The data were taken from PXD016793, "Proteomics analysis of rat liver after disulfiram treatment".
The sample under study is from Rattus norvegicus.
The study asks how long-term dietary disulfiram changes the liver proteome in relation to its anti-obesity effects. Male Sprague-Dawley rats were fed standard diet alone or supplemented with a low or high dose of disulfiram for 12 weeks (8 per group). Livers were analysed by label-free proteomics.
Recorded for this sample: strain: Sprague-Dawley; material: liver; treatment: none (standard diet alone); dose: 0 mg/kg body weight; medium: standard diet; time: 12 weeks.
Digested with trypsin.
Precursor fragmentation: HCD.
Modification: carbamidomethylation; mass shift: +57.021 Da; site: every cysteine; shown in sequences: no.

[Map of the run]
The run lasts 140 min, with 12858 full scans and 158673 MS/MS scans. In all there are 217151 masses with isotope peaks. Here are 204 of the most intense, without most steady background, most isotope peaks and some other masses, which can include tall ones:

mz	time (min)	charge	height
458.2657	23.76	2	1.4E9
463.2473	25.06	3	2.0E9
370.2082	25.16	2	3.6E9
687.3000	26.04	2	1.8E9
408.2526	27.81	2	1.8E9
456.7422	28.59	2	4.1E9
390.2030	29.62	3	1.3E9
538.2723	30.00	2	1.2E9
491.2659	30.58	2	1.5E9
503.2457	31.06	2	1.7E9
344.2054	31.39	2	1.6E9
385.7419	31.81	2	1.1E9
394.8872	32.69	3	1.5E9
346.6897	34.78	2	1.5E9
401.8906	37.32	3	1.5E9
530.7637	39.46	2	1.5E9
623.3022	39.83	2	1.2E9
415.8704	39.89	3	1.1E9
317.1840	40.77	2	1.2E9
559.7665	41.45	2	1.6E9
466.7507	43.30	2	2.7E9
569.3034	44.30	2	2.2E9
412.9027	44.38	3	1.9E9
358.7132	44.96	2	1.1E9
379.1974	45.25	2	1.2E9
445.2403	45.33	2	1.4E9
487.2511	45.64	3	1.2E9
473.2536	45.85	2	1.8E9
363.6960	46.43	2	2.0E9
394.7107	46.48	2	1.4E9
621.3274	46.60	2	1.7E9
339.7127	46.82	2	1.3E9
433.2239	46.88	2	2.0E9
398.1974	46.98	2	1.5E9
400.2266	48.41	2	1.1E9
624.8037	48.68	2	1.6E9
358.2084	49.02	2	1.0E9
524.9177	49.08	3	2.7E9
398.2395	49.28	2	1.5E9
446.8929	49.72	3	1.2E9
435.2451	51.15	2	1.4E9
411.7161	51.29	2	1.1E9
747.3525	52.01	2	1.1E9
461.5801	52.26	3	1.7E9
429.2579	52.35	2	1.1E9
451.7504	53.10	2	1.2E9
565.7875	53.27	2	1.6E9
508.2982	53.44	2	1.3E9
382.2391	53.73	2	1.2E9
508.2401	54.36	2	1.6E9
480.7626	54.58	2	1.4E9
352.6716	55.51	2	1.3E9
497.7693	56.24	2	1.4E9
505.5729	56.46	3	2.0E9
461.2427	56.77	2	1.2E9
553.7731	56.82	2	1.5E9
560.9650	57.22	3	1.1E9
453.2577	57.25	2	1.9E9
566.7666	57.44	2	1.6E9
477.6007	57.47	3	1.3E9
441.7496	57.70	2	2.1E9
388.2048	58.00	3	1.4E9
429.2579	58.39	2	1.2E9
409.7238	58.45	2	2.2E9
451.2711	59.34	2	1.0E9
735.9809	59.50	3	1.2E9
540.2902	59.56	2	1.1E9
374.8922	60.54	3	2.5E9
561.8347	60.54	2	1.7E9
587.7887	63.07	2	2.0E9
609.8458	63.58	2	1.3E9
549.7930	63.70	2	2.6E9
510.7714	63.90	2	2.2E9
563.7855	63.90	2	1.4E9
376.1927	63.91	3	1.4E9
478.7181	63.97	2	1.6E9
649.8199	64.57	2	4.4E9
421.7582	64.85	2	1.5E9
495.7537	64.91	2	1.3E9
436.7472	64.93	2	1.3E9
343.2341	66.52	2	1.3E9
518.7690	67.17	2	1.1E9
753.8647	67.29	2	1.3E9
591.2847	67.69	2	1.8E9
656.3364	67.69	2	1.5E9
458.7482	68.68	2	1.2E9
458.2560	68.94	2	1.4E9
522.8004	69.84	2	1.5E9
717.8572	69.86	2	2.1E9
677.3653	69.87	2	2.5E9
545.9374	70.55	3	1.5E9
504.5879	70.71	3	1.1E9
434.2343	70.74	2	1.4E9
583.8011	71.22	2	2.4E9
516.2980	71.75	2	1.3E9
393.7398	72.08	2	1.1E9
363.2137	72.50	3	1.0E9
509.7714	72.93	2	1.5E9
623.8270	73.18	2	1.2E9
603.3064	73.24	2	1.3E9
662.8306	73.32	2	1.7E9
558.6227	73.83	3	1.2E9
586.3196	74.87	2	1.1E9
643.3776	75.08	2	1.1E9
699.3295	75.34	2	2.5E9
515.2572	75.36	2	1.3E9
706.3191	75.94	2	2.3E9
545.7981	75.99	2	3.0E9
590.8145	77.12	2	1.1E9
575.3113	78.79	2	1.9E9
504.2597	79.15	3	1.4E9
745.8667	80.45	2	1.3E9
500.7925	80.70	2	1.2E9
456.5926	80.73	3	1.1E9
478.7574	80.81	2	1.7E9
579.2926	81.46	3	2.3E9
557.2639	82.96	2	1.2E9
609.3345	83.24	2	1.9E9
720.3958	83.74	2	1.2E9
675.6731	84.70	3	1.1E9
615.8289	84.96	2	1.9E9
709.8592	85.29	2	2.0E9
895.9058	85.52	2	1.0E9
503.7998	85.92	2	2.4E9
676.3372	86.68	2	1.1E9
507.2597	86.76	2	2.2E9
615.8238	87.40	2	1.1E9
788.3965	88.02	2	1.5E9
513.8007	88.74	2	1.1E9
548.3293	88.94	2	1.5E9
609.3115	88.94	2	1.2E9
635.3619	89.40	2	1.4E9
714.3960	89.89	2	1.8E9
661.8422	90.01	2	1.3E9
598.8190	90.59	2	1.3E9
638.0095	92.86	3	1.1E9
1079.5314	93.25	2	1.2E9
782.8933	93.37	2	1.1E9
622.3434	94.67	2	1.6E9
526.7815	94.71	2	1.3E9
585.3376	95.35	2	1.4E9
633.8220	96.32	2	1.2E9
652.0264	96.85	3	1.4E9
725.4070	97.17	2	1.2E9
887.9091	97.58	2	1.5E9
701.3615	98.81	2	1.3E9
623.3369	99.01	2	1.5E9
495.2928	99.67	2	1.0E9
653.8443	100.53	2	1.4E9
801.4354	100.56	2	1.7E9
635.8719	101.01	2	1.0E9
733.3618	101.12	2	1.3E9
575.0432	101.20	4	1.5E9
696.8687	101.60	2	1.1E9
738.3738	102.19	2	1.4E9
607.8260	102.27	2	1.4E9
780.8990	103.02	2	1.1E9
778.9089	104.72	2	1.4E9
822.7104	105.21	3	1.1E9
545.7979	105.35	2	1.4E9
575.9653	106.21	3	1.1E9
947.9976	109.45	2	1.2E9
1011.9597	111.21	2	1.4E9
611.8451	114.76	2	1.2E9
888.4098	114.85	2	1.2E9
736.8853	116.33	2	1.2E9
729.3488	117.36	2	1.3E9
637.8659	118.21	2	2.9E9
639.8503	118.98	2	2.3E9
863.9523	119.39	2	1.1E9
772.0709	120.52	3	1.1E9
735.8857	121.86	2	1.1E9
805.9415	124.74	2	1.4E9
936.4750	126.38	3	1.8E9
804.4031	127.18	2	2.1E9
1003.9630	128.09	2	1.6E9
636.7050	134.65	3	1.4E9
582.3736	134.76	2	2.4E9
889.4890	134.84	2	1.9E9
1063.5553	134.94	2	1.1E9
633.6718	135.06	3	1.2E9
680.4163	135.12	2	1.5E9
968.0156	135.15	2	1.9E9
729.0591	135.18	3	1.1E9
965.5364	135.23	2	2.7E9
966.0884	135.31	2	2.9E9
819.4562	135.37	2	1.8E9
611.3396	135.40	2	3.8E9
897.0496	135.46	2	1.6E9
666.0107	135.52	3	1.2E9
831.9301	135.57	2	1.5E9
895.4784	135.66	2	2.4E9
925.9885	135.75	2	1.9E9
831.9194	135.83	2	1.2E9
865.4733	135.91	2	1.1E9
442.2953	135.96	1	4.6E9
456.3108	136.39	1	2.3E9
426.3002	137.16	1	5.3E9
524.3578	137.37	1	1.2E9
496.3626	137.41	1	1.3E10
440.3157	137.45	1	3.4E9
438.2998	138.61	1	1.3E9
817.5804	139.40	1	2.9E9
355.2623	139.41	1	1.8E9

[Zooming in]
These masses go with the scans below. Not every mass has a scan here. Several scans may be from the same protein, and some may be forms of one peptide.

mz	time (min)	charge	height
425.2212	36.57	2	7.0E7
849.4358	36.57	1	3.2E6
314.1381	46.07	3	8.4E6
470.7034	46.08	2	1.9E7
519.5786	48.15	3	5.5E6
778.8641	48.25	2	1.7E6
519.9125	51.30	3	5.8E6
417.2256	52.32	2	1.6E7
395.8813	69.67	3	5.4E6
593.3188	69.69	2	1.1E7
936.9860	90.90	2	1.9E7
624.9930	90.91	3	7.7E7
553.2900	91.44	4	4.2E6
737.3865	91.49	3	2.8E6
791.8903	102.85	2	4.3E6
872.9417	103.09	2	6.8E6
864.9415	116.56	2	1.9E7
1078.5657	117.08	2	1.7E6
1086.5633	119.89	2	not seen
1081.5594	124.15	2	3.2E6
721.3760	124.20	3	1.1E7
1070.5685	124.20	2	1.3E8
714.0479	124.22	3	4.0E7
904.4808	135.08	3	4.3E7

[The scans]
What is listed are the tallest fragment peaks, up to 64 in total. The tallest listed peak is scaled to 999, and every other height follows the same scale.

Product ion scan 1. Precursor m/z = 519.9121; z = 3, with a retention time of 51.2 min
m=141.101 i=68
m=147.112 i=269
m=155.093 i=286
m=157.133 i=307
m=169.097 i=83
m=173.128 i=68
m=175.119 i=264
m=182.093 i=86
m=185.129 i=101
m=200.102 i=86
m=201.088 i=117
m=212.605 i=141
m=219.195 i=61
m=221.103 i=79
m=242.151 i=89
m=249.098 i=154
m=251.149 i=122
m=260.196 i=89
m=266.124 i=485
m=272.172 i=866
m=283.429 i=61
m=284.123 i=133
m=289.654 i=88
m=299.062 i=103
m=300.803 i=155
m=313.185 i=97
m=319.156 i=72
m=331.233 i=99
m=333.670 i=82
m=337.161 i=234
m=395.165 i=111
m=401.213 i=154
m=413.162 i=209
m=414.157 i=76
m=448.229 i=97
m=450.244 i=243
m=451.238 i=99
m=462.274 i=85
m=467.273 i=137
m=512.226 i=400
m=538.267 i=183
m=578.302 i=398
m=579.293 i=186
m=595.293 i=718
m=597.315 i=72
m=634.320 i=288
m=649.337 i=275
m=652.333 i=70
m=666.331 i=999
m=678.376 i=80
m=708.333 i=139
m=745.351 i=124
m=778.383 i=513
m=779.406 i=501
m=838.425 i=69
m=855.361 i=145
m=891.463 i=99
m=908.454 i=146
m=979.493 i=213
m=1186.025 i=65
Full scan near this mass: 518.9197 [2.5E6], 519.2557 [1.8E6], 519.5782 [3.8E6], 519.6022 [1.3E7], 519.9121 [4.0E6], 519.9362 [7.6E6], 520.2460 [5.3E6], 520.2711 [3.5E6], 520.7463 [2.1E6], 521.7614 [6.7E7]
Proposed peptide: AGHM[+15.9949]VPADQGDMALK picked at isotope +1
Conf.: firm
Fragment matches: 147.112 y1; 260.196 y2; 266.124 b3; 331.233 y3; 413.162 b4; 448.229 b5-CH4SO; 462.274 y4; 512.226 b5; 634.320 y6; 745.351 y7-NH3

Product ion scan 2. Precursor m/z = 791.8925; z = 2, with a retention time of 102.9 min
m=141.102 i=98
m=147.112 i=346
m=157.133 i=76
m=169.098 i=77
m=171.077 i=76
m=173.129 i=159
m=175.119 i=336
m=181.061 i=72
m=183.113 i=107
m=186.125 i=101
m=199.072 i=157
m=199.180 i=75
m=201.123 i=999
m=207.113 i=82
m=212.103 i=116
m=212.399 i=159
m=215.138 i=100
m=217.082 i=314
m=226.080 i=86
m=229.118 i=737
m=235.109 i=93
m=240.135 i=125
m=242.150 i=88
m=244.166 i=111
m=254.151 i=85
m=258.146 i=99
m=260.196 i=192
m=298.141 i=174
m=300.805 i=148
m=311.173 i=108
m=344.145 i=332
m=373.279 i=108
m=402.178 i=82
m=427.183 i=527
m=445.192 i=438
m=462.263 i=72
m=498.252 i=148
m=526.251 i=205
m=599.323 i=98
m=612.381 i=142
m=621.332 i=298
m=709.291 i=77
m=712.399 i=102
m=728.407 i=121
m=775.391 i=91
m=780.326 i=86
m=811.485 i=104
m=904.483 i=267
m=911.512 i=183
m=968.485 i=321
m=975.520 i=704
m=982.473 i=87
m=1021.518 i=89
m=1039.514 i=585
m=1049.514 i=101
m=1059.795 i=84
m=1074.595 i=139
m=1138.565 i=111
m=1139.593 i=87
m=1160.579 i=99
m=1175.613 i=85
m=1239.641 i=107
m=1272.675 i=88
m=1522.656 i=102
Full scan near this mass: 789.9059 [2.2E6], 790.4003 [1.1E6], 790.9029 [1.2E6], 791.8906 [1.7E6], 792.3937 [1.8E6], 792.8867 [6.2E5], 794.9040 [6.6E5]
Proposed peptide: DLDTVASDM[+15.9949]M[+15.9949]VLLK
Conf.: firm
Fragment matches: 147.112 y1; 199.072 int. DT-H2O; 201.123 a2; 217.082 int. DT; 229.118 b2; 240.135 int. VAS-H2O; 258.146 int. VAS; 260.196 y2; 344.145 b3; 373.279 y3; 427.183 b4-H2O; 445.192 b4; 526.251 b5-H2O; 904.483 y8-CH4SO; 968.485 y8; 975.520 y9-CH4SO; 1039.514 y9; 1239.641 y11

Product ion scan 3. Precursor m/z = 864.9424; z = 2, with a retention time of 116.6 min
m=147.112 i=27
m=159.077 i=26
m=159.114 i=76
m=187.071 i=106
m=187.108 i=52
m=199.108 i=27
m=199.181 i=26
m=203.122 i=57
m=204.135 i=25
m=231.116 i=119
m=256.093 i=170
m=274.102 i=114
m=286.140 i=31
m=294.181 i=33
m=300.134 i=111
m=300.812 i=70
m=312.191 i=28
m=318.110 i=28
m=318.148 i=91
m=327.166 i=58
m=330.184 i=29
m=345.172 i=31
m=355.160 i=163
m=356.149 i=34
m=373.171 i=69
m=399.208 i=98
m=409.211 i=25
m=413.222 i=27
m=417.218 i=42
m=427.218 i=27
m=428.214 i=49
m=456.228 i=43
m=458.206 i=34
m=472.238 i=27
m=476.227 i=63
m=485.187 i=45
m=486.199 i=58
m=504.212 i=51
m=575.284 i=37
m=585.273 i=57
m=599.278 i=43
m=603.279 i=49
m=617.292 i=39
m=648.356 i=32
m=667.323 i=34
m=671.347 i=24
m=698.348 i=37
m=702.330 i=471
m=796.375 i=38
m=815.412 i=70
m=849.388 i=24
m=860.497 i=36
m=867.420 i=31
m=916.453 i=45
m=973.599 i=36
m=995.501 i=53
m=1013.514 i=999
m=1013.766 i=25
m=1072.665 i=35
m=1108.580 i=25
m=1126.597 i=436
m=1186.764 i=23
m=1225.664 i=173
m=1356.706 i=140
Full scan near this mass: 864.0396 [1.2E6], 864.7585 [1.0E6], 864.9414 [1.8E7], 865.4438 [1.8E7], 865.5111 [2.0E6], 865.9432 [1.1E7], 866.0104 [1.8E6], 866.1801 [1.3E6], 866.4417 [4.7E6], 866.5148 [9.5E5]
Proposed peptide: GESVMVLPTLPEEEAK
Conf.: firm
Fragment matches: 147.112 y1; 159.077 a2; 159.114 int. SV-CO; 187.071 b2; 187.108 int. SV; 199.108 int. PT; 203.122 int. VM-CO; 231.116 int. VM; 256.093 b3-H2O; 274.102 b3; 294.181 int. LPT-H2O; 312.191 int. LPT; 318.148 int. SVM; 330.184 int. VMV; 355.160 b4-H2O; 373.171 b4; 417.218 int. SVMV; 485.187 int. PEEE; 486.199 b5-H2O; 504.212 b5; 575.284 a6; 585.273 b6-H2O; 603.279 b6; 698.348 b7-H2O; 702.330 y6; 815.412 y7; 916.453 y8; 995.501 y9-H2O; 1013.514 y9; 1108.580 y10-H2O; 1126.597 y10; 1225.664 y11; 1356.706 y12

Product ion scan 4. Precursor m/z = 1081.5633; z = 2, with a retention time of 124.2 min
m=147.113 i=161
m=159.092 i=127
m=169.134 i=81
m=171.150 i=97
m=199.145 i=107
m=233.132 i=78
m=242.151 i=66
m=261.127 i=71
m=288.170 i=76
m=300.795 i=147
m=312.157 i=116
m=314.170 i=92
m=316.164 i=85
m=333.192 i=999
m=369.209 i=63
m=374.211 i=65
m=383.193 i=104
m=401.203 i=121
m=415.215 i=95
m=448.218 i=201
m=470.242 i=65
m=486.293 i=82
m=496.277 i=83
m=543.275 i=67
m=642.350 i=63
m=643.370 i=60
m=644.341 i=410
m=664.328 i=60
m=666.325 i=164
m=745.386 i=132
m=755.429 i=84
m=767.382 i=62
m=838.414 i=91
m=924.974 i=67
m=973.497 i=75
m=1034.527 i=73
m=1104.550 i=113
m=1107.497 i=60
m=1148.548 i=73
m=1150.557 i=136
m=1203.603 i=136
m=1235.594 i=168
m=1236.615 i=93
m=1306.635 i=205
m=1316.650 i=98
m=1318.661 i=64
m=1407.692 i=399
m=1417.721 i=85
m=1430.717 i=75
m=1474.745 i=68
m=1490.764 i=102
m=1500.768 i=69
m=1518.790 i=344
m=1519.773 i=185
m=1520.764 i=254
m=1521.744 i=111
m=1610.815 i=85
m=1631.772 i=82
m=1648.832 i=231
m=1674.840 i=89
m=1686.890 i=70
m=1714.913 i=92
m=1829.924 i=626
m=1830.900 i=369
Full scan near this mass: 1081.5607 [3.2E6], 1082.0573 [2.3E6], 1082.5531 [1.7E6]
Proposed peptide: unknown

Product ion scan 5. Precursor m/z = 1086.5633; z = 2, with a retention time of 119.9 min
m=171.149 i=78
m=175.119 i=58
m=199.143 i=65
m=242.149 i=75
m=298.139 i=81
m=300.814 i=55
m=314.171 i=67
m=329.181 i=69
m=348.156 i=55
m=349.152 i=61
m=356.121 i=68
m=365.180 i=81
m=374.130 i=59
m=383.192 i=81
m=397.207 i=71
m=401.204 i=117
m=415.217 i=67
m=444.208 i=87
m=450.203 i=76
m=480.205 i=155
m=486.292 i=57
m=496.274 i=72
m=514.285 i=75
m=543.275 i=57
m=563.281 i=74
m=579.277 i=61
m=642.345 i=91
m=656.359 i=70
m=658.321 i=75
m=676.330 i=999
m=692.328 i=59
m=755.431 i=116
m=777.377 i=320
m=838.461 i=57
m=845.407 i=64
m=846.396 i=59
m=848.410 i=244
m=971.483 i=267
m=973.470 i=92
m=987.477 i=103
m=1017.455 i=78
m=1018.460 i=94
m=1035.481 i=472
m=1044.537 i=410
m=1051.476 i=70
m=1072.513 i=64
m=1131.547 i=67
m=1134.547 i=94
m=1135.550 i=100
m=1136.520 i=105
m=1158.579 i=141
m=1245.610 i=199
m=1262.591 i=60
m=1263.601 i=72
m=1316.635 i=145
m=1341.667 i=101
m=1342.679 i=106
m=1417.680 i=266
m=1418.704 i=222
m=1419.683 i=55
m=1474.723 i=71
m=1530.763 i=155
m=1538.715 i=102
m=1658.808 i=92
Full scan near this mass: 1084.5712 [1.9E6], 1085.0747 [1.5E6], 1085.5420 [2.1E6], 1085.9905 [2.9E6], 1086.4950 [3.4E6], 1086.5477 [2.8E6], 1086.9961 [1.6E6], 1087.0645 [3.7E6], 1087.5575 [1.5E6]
Proposed peptide: VVDSLQLTASNPVATPVDW[+31.9898]K
Conf.: good
Fragment matches: 171.149 a2; 199.143 b2; 242.149 int. LQ; 314.171 b3; 329.181 int. SLQ; 348.156 y2-NH3; 365.180 y2; 383.192 b4-H2O; 401.204 b4; 415.217 int. VDSL; 444.208 int. DSLQ; 480.205 y3; 486.292 a5; 496.274 b5-H2O; 514.285 b5; 579.277 y4; 642.345 b6; 658.321 y5-H2O; 676.330 y5; 755.431 b7; 777.377 y6; 838.461 b8-H2O; 848.410 y7; 987.477 y18 2+; 1044.537 y9; 1158.579 y10; 1245.610 y11; 1316.635 y12; 1417.680 y13; 1530.763 y14; 1658.808 y15

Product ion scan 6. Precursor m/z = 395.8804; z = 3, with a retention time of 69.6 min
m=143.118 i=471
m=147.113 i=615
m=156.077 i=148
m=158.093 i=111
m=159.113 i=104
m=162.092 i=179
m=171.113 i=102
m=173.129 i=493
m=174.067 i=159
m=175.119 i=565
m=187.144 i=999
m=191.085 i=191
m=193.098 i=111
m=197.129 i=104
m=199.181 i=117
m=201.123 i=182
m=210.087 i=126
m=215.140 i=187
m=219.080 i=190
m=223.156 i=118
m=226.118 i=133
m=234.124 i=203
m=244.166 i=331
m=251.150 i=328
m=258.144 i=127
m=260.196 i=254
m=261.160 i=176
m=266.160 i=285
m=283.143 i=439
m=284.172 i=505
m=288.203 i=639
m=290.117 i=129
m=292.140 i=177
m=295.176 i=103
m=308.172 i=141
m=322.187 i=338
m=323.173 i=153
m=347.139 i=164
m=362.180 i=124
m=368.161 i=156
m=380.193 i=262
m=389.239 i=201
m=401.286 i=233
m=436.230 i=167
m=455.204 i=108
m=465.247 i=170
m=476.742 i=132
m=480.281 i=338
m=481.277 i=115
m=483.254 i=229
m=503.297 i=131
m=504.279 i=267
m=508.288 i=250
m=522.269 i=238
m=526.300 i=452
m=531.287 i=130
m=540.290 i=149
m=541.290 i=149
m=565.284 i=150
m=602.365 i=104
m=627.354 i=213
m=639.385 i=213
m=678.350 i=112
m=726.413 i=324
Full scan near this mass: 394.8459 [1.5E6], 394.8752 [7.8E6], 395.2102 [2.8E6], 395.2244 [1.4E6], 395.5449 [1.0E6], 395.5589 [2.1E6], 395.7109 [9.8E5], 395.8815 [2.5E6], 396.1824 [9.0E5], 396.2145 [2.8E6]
Proposed peptide: M[+15.9949]AAGISLELHK
Conf.: firm
Fragment matches: 147.113 y1; 191.085 a2; 219.080 b2; 226.118 b3-CH4SO; 258.144 int. GIS; 266.160 y2-H2O; 283.143 b4-CH4SO; 284.172 y2; 290.117 b3; 347.139 b4; 362.180 int. ELH-H2O; 380.193 int. ELH; 483.254 b6-CH4SO; 508.288 y4-H2O; 526.300 y4; 639.385 y5; 726.413 y6

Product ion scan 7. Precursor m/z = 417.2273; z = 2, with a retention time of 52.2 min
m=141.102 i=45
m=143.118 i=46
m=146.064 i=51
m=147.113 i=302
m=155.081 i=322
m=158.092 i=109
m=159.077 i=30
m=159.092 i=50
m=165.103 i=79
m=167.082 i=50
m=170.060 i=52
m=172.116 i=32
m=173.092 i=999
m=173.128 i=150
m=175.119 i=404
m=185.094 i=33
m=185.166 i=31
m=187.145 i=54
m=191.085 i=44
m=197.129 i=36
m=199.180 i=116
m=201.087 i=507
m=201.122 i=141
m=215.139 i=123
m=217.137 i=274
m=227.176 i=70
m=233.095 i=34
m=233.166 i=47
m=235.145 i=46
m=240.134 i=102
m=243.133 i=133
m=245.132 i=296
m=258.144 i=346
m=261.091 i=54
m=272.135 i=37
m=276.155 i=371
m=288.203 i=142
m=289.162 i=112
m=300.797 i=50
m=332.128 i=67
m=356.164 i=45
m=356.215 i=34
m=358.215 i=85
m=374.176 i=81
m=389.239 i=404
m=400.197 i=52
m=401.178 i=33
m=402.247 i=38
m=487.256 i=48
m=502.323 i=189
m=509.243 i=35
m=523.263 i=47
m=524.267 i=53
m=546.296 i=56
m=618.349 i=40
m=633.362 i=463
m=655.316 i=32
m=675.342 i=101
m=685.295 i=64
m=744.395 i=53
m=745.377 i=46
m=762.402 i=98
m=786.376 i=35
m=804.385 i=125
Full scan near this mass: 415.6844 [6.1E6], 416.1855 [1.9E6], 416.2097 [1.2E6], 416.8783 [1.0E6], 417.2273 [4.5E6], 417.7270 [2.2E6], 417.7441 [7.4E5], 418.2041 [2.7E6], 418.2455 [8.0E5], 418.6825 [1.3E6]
Proposed peptide: AEMIIEK
Conf.: firm
Fragment matches: 147.113 y1; 173.092 a2; 199.180 int. II-CO; 201.087 b2; 215.139 int. IE-CO; 217.137 int. MI-CO; 227.176 int. II; 233.095 int. EM-CO; 243.133 int. IE; 245.132 int. MI; 258.144 y2-H2O; 261.091 int. EM; 276.155 y2; 332.128 b3; 356.164 int. EMI-H2O; 356.215 int. IIE; 358.215 int. MII; 374.176 int. EMI; 389.239 y3; 487.256 int. EMII; 502.323 y4; 633.362 y5; 744.395 y6-H2O; 745.377 y6-NH3; 762.402 y6

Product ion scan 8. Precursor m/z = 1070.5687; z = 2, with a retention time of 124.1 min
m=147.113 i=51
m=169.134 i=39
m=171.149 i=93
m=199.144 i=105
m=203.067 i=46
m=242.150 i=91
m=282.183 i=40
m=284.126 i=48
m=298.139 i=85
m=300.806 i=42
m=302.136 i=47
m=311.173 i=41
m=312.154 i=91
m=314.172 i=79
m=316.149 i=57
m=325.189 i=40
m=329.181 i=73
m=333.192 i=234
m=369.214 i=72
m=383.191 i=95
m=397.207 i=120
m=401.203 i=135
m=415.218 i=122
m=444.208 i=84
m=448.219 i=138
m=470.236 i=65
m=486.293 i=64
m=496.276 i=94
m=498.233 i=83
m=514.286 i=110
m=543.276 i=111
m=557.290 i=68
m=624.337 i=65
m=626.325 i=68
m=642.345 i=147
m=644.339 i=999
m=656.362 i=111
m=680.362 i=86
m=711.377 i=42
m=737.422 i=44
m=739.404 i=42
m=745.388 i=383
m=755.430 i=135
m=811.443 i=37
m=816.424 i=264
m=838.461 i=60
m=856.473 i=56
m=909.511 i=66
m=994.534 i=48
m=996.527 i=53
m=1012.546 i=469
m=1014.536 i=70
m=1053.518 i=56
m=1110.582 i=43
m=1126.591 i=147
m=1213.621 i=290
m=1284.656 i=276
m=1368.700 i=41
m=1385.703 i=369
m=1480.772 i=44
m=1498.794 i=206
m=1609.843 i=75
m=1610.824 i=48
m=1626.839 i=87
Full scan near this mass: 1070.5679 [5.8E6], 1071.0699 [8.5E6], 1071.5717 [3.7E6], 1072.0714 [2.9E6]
Compared with scan 5, the neutral mass is about 31.99 Da lighter. The peaks in common include scan 5's b2, b3, b4, b5, b6 and b7. Shifted by that mass: that scan's y2 to 333.192, y3 to 448.219, y5 to 644.339, y6 to 745.388, y7 to 816.424.
Proposed peptide: VVDSLQLTASNPVATPVDWK
Conf.: firm
Fragment matches: 147.113 y1; 171.149 a2; 199.144 b2; 203.067 int. DS; 242.150 int. LQ; 284.126 int. VDS-H2O; 298.139 int. DSL-H2O; 302.136 int. VDS; 311.173 int. NPV; 312.154 int. PVD; 314.172 b3; 316.149 int. DSL; 329.181 int. SLQ; 333.192 y2; 369.214 int. PVAT; 383.191 b4-H2O; 401.203 b4; 415.218 int. VDSL; 444.208 int. DSLQ; 448.219 y3; 486.293 a5; 496.276 b5-H2O; 498.233 int. PVDW; 514.286 b5; 624.337 b6-H2O; 626.325 y5-H2O; 642.345 b6; 644.339 y5; 737.422 b7-H2O; 745.388 y6; 755.430 b7; 816.424 y7; 838.461 b8-H2O; 856.473 b8; 909.511 b9-H2O; 994.534 y9-H2O; 996.527 b10-H2O; 1012.546 y9; 1110.582 b11-H2O; 1126.591 y10; 1213.621 y11; 1284.656 y12; 1385.703 y13; 1480.772 y14-H2O; 1498.794 y14; 1626.839 y15

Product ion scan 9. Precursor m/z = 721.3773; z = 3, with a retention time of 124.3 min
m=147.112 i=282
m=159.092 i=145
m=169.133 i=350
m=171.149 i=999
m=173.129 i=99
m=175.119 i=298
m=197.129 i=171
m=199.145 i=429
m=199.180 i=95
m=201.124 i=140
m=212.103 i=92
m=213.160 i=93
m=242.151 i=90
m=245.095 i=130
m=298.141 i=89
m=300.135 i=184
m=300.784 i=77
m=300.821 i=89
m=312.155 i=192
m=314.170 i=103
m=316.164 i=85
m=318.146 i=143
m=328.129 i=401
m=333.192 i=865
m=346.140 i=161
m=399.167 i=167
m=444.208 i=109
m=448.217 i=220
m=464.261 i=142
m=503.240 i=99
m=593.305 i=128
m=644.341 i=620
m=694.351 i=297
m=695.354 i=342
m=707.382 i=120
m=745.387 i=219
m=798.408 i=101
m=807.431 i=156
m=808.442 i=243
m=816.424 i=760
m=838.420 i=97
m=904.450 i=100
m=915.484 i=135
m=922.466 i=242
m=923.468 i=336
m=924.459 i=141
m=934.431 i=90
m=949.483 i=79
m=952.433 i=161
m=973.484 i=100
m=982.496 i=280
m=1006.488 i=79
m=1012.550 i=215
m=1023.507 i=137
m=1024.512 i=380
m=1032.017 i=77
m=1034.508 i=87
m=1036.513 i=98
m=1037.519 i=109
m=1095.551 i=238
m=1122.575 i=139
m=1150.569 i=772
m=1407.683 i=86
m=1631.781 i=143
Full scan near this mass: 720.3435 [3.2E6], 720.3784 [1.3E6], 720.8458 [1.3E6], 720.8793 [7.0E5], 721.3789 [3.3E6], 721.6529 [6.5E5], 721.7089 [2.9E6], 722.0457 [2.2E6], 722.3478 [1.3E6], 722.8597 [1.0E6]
Proposed peptide: not identified

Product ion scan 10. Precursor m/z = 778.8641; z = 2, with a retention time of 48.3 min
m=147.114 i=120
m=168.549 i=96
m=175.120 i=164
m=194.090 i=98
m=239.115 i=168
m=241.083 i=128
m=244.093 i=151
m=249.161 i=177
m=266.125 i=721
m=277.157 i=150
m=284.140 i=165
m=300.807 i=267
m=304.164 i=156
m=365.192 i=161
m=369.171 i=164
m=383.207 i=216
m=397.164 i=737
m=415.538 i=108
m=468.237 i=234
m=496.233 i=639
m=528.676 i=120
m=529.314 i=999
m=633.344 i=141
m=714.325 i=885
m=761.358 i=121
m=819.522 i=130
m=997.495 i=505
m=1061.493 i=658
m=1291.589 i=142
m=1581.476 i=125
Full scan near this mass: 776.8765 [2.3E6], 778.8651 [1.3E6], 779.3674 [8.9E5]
Proposed peptide: AGHMVPADQGDM[+15.9949]ALK
Conf.: good
Fragment matches: 147.114 y1; 266.125 b3; 369.171 a4; 397.164 b4; 468.237 a5; 496.233 b5; 997.495 y10-CH4SO; 1061.493 y10; 1291.589 y12

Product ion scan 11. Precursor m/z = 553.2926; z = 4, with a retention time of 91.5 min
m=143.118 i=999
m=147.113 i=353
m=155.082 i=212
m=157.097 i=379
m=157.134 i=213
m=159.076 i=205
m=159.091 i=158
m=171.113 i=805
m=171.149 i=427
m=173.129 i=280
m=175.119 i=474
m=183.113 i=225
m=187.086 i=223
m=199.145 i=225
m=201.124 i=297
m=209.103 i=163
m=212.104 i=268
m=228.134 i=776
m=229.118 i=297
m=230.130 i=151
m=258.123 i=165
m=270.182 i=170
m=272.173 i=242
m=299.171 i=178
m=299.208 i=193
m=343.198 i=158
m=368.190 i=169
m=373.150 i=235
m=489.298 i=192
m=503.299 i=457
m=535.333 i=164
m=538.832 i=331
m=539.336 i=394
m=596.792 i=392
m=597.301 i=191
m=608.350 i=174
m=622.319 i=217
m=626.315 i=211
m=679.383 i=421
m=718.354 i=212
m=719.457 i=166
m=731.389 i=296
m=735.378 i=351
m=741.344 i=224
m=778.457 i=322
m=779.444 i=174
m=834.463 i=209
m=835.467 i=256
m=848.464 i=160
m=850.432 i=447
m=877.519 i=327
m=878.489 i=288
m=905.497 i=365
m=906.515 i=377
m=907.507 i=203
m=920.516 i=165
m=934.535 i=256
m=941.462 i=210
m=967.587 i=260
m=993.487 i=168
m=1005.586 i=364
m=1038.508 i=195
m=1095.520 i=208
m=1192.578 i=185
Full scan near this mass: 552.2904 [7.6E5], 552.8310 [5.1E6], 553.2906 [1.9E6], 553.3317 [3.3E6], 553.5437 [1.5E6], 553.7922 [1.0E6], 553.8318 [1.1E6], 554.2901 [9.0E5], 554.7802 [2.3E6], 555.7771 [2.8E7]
Proposed peptide: AVVVHQAEALPGPSLDQWHR
Conf.: firm
Fragment matches: 143.118 a2; 159.091 imm(W); 171.113 b2; 175.119 y1; 270.182 b3; 596.792 y10 2+; 626.315 y4; 741.344 y5; 834.463 b8; 905.497 b9; 941.462 y7; 1038.508 y8; 1095.520 y9; 1192.578 y10

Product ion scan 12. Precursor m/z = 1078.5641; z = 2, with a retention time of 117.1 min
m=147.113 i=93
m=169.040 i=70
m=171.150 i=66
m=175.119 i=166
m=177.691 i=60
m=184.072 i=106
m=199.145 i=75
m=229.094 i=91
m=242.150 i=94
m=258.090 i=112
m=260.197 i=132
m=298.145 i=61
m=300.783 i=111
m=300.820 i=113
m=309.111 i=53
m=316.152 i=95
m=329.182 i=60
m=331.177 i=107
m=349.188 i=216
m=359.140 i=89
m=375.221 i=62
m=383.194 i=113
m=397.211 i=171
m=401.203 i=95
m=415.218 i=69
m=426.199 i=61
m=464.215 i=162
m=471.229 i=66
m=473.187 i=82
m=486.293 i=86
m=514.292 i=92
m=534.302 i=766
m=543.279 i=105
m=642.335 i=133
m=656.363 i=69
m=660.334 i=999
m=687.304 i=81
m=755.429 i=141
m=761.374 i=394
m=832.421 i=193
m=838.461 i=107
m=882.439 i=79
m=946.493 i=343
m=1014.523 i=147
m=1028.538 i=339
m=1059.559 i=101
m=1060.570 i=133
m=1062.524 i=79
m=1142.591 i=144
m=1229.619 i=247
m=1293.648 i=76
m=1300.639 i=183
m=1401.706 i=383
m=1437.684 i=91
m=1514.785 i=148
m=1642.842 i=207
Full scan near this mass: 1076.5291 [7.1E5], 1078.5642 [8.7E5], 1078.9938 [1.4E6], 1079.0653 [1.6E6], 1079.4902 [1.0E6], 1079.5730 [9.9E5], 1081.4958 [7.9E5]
Against scan 8, this peptide measures about 15.99 Da heavier. Recurring here: that scan's b2, b4, b5, b6, b7 and y1. Shifted by that mass: scan 8's y2 to 349.188, y3 to 464.215, y5 to 660.334, y6 to 761.374, y7 to 832.421.
Proposed peptide: VVDSLQLTASNPVATPVDW[+15.9949]K
Conf.: good
Fragment matches: 147.113 y1; 171.150 a2; 199.145 b2; 242.150 int. LQ; 316.152 int. DSL; 329.182 int. SLQ; 331.177 y2-H2O; 349.188 y2; 383.194 b4-H2O; 401.203 b4; 415.218 int. VDSL; 464.215 y3; 486.293 a5; 514.292 b5; 642.335 b6; 660.334 y5; 755.429 b7; 761.374 y6; 832.421 y7; 838.461 b8-H2O; 1028.538 y9; 1142.591 y10; 1229.619 y11; 1300.639 y12; 1401.706 y13; 1514.785 y14; 1642.842 y15

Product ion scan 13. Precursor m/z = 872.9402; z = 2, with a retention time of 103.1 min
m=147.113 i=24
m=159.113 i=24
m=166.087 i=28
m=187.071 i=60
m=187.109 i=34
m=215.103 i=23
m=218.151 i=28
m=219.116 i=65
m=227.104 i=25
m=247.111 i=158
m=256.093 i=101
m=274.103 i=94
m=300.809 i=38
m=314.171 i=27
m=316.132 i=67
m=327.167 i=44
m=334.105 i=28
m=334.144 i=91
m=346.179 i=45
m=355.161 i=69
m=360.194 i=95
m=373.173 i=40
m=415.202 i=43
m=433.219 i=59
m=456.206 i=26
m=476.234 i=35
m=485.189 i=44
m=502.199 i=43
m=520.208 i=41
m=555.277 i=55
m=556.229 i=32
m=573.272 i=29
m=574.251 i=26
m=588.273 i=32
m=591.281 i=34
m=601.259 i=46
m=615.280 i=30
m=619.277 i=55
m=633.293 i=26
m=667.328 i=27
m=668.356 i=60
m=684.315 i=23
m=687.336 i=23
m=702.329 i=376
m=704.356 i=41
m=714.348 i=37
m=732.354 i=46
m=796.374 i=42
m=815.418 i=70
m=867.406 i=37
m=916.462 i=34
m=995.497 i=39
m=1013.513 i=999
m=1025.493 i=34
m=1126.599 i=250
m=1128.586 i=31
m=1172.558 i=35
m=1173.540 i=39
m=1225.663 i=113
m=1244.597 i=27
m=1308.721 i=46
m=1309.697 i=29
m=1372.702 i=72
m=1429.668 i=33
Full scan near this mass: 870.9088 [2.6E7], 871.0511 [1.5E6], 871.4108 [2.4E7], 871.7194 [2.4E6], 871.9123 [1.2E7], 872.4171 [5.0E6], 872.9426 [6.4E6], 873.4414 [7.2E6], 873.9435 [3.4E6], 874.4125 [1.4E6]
Relative to scan 3, the neutral mass is about 16.00 Da heavier. The peaks in common include that scan's b4, y1, y6, y7, y8, y9, y10 and y11. Shifted by that mass: scan 3's b5 to 520.208, b6 to 619.277, y12 to 1372.702.
Proposed peptide: GESVM[+15.9949]VLPTLPEEEAK
Conf.: firm
Fragment matches: 147.113 y1; 159.113 int. SV-CO; 187.071 b2; 187.109 int. SV; 218.151 y2; 219.116 int. VM[+15.9949]-CO; 227.104 int. PE; 247.111 int. VM[+15.9949]; 256.093 b3-H2O; 274.103 b3; 316.132 int. SVM[+15.9949]-H2O; 334.144 int. SVM[+15.9949]; 346.179 int. VM[+15.9949]V; 355.161 b4-H2O; 360.194 int. M[+15.9949]VL; 373.173 b4; 456.206 b5-CH4SO; 476.234 y4; 485.189 int. PEEE; 502.199 b5-H2O; 520.208 b5; 555.277 b6-CH4SO; 591.281 a6; 601.259 b6-H2O; 619.277 b6; 667.328 int. PTLPEE; 684.315 y6-H2O; 702.329 y6; 714.348 b7-H2O; 732.354 b7; 815.418 y7; 916.462 y8; 995.497 y9-H2O; 1013.513 y9; 1126.599 y10; 1225.663 y11; 1372.702 y12

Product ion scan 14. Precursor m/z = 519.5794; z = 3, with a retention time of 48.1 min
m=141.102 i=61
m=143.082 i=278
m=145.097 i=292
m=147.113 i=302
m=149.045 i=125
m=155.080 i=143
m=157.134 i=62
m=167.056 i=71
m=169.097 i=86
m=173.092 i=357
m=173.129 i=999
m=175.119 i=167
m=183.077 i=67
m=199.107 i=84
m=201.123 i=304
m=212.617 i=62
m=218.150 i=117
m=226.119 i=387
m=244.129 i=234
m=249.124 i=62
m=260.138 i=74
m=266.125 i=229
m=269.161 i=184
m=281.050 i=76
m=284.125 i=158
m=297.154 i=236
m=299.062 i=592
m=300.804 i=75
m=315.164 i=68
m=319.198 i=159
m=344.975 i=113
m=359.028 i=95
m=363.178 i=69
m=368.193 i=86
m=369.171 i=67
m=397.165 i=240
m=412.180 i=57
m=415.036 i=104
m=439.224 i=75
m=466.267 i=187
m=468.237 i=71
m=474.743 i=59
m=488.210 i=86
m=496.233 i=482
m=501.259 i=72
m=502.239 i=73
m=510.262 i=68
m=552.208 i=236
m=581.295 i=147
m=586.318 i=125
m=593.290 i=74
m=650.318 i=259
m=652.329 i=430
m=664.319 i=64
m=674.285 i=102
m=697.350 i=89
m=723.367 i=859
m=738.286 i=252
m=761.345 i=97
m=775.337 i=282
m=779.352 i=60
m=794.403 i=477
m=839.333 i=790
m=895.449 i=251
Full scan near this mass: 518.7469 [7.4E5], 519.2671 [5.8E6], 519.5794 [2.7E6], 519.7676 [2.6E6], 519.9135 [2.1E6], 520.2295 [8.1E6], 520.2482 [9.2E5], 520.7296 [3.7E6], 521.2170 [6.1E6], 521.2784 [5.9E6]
Same neutral mass as scan 10, at another charge and at about the same time. Shared peaks include scan 10's b3, b4, b5 and y1.
Proposed peptide: AGHMVPADQGDM[+15.9949]ALK
Conf.: firm
Fragment matches: 147.113 y1; 266.125 b3; 297.154 y5 2+; 369.171 a4; 397.165 b4; 468.237 a5; 496.233 b5; 586.318 y6-CH4SO; 593.290 b6; 650.318 y6; 664.319 b7; 761.345 b8-H2O; 779.352 b8
Looks chimeric with: AATAAADFTAK [z=2] - 143.082 b2; 218.150 y2; 244.129 b3; 315.164 b4; 319.198 y3; 466.267 y4; 581.295 y5; 652.329 y6; 723.367 y7; 794.403 y8; 895.449 y9

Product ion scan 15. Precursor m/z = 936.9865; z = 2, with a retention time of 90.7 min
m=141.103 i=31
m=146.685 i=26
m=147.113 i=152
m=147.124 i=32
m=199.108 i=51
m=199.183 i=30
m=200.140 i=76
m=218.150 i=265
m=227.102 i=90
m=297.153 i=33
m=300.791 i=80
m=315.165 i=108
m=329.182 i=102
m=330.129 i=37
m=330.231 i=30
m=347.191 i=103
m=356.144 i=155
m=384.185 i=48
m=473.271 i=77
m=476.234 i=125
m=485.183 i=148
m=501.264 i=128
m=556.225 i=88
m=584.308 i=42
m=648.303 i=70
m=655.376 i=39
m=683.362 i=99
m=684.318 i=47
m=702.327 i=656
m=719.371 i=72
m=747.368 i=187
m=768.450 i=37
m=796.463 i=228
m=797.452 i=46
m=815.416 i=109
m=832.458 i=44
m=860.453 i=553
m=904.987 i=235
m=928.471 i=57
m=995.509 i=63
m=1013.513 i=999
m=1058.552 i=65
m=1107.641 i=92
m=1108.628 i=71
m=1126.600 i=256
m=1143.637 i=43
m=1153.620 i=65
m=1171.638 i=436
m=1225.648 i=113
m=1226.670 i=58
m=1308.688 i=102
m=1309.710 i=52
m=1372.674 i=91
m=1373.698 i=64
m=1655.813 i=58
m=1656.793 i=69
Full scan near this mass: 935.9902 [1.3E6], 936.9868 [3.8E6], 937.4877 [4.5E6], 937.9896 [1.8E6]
Compared with scan 13, the neutral mass is about 128.09 Da heavier. The peaks in common include scan 13's y1, y2, y4, y6, y7, y9 and y10. Moved by the same mass: that scan's b2 to 315.165 (b3 here), b4 to 501.264 (b5 here), b5 to 648.303 (b6 here), b6 to 747.368 (b7 here), b7 to 860.453 (b8 here).
Proposed peptide: KGESVM[+15.9949]VLPTLPEEEAK
Conf.: firm
Fragment matches: 147.113 y1; 199.108 int. PT; 200.140 y2-H2O; 218.150 y2; 227.102 int. PE; 297.153 b3-H2O; 315.165 b3; 329.182 y3-H2O; 330.129 int. EEA; 347.191 y3; 356.144 int. PEE; 384.185 b4-H2O; 473.271 a5; 476.234 y4; 485.183 int. PEEE; 501.264 b5; 556.225 int. PEEEA; 648.303 b6; 684.318 y6-H2O; 702.327 y6; 719.371 a7; 747.368 b7; 815.416 y7; 832.458 a8; 860.453 b8; 904.987 precursor-CH4SO 2+; 928.471 precursor-NH3 2+; 995.509 y9-H2O; 1013.513 y9; 1058.552 b10; 1107.641 b11-CH4SO; 1126.600 y10; 1143.637 a11; 1153.620 b11-H2O; 1171.638 b11; 1655.813 b15

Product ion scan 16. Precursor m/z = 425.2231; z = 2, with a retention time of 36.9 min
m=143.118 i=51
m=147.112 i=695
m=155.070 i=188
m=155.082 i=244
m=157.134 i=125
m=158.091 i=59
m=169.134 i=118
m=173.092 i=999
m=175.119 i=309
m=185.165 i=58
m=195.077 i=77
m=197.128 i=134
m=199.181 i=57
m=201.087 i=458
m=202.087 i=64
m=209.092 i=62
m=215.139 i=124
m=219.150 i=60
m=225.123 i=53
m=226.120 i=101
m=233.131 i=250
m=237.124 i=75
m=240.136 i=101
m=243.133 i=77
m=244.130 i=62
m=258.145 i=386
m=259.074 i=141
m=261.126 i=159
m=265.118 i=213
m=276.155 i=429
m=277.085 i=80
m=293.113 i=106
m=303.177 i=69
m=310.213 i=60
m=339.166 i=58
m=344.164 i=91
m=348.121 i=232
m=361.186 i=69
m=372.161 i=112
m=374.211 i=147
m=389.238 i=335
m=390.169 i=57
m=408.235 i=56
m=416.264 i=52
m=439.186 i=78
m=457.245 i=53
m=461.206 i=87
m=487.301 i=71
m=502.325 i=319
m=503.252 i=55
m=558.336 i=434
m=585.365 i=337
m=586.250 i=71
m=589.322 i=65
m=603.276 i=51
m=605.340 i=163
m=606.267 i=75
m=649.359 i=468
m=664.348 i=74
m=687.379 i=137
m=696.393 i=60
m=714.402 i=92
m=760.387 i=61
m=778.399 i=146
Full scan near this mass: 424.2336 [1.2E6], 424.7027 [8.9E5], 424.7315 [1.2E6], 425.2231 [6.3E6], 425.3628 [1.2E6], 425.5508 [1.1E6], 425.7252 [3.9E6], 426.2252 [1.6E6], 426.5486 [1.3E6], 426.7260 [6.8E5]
Compared with scan 7, this peptide measures about 15.99 Da heavier. The peaks in common include that scan's b2, y1, y2, y3 and y4. Shifted by that mass: scan 7's b3 to 348.121, y5 to 649.359, y6 to 778.399.
Proposed peptide: AEM[+15.9949]IIEK
Conf.: firm
Fragment matches: 147.112 y1; 173.092 a2; 201.087 b2; 215.139 int. IE-CO; 225.123 int. IE-H2O; 233.131 int. M[+15.9949]I-CO; 243.133 int. IE; 258.145 y2-H2O; 259.074 int. EM[+15.9949]-H2O; 261.126 int. M[+15.9949]I; 276.155 y2; 277.085 int. EM[+15.9949]; 348.121 b3; 372.161 int. EM[+15.9949]I-H2O; 374.211 int. M[+15.9949]II; 389.238 y3; 390.169 int. EM[+15.9949]I; 461.206 b4; 502.325 y4; 503.252 int. EM[+15.9949]II; 649.359 y5; 714.402 y6-CH4SO; 760.387 y6-H2O; 778.399 y6

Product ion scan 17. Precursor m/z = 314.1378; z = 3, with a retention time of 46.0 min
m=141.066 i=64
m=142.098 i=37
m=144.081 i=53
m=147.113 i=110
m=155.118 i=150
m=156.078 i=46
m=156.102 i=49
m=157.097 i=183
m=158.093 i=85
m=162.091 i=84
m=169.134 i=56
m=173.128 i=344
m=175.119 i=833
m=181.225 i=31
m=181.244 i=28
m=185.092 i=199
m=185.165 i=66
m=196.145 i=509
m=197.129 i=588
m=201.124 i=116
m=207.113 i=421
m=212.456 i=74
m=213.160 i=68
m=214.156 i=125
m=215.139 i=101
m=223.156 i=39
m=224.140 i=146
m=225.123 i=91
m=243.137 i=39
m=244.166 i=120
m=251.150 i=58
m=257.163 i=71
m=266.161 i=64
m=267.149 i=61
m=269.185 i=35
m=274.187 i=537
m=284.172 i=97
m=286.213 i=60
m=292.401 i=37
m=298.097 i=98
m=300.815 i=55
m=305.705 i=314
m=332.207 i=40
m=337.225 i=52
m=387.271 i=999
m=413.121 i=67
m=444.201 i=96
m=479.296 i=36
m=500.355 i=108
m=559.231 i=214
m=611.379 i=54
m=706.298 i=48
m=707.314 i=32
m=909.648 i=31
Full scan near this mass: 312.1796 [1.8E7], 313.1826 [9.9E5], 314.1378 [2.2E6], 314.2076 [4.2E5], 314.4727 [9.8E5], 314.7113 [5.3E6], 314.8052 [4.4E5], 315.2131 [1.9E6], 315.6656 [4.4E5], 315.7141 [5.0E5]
Proposed peptide: SFFDCHK
Conf.: good
Fragment matches: 147.113 y1; 207.113 a2; 266.161 y2-H2O; 267.149 y2-NH3; 284.172 y2; 444.201 y3; 559.231 y4; 706.298 y5

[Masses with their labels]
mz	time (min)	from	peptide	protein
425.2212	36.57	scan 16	AEM[+15.9949]IIEK	Scpep1
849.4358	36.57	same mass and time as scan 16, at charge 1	AEM[+15.9949]IIEK	Scpep1
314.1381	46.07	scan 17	SFFDCHK	Scpep1
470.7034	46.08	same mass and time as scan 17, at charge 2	SFFDCHK	Scpep1
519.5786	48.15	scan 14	AGHMVPADQGDM[+15.9949]ALK	Scpep1
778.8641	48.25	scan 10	AGHMVPADQGDM[+15.9949]ALK	Scpep1
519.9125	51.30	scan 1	AGHM[+15.9949]VPADQGDMALK picked at isotope +1	Scpep1
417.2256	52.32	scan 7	AEMIIEK	Scpep1
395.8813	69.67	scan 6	M[+15.9949]AAGISLELHK	Scpep1
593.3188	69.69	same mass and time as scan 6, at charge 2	M[+15.9949]AAGISLELHK	Scpep1
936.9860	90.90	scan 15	KGESVM[+15.9949]VLPTLPEEEAK	Prdx6
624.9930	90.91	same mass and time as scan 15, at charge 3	KGESVM[+15.9949]VLPTLPEEEAK	Prdx6
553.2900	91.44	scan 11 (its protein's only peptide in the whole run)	AVVVHQAEALPGPSLDQWHR	Arl6ip4 (rests on one peptide)
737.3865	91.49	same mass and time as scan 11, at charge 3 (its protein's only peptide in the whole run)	AVVVHQAEALPGPSLDQWHR	Arl6ip4 (rests on one peptide)
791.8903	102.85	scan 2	DLDTVASDM[+15.9949]M[+15.9949]VLLK	Scpep1
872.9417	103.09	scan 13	GESVM[+15.9949]VLPTLPEEEAK	Prdx6
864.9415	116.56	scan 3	GESVMVLPTLPEEEAK	Prdx6
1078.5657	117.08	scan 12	VVDSLQLTASNPVATPVDW[+15.9949]K	Prdx6
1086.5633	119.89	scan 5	VVDSLQLTASNPVATPVDW[+31.9898]K	Prdx6
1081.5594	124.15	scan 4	not assigned	-
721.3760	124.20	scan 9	not assigned	-
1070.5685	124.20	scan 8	VVDSLQLTASNPVATPVDWK	Prdx6
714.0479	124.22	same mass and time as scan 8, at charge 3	VVDSLQLTASNPVATPVDWK	Prdx6
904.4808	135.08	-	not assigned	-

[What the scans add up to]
- Scans 1, 2, 6, 7, 10, 14, 16 and 17: 5 peptides of Retinoid-inducible serine carboxypeptidase (Scpep1, Q920A6). These scans cover residues 134-154, 172-182, 256-262 and 429-443 of its 452 residues.
- Scans 3, 5, 8, 12, 13 and 15: 3 peptides of Peroxiredoxin-6 (Prdx6, O35244). These scans cover residues 163-199 of its 224 residues.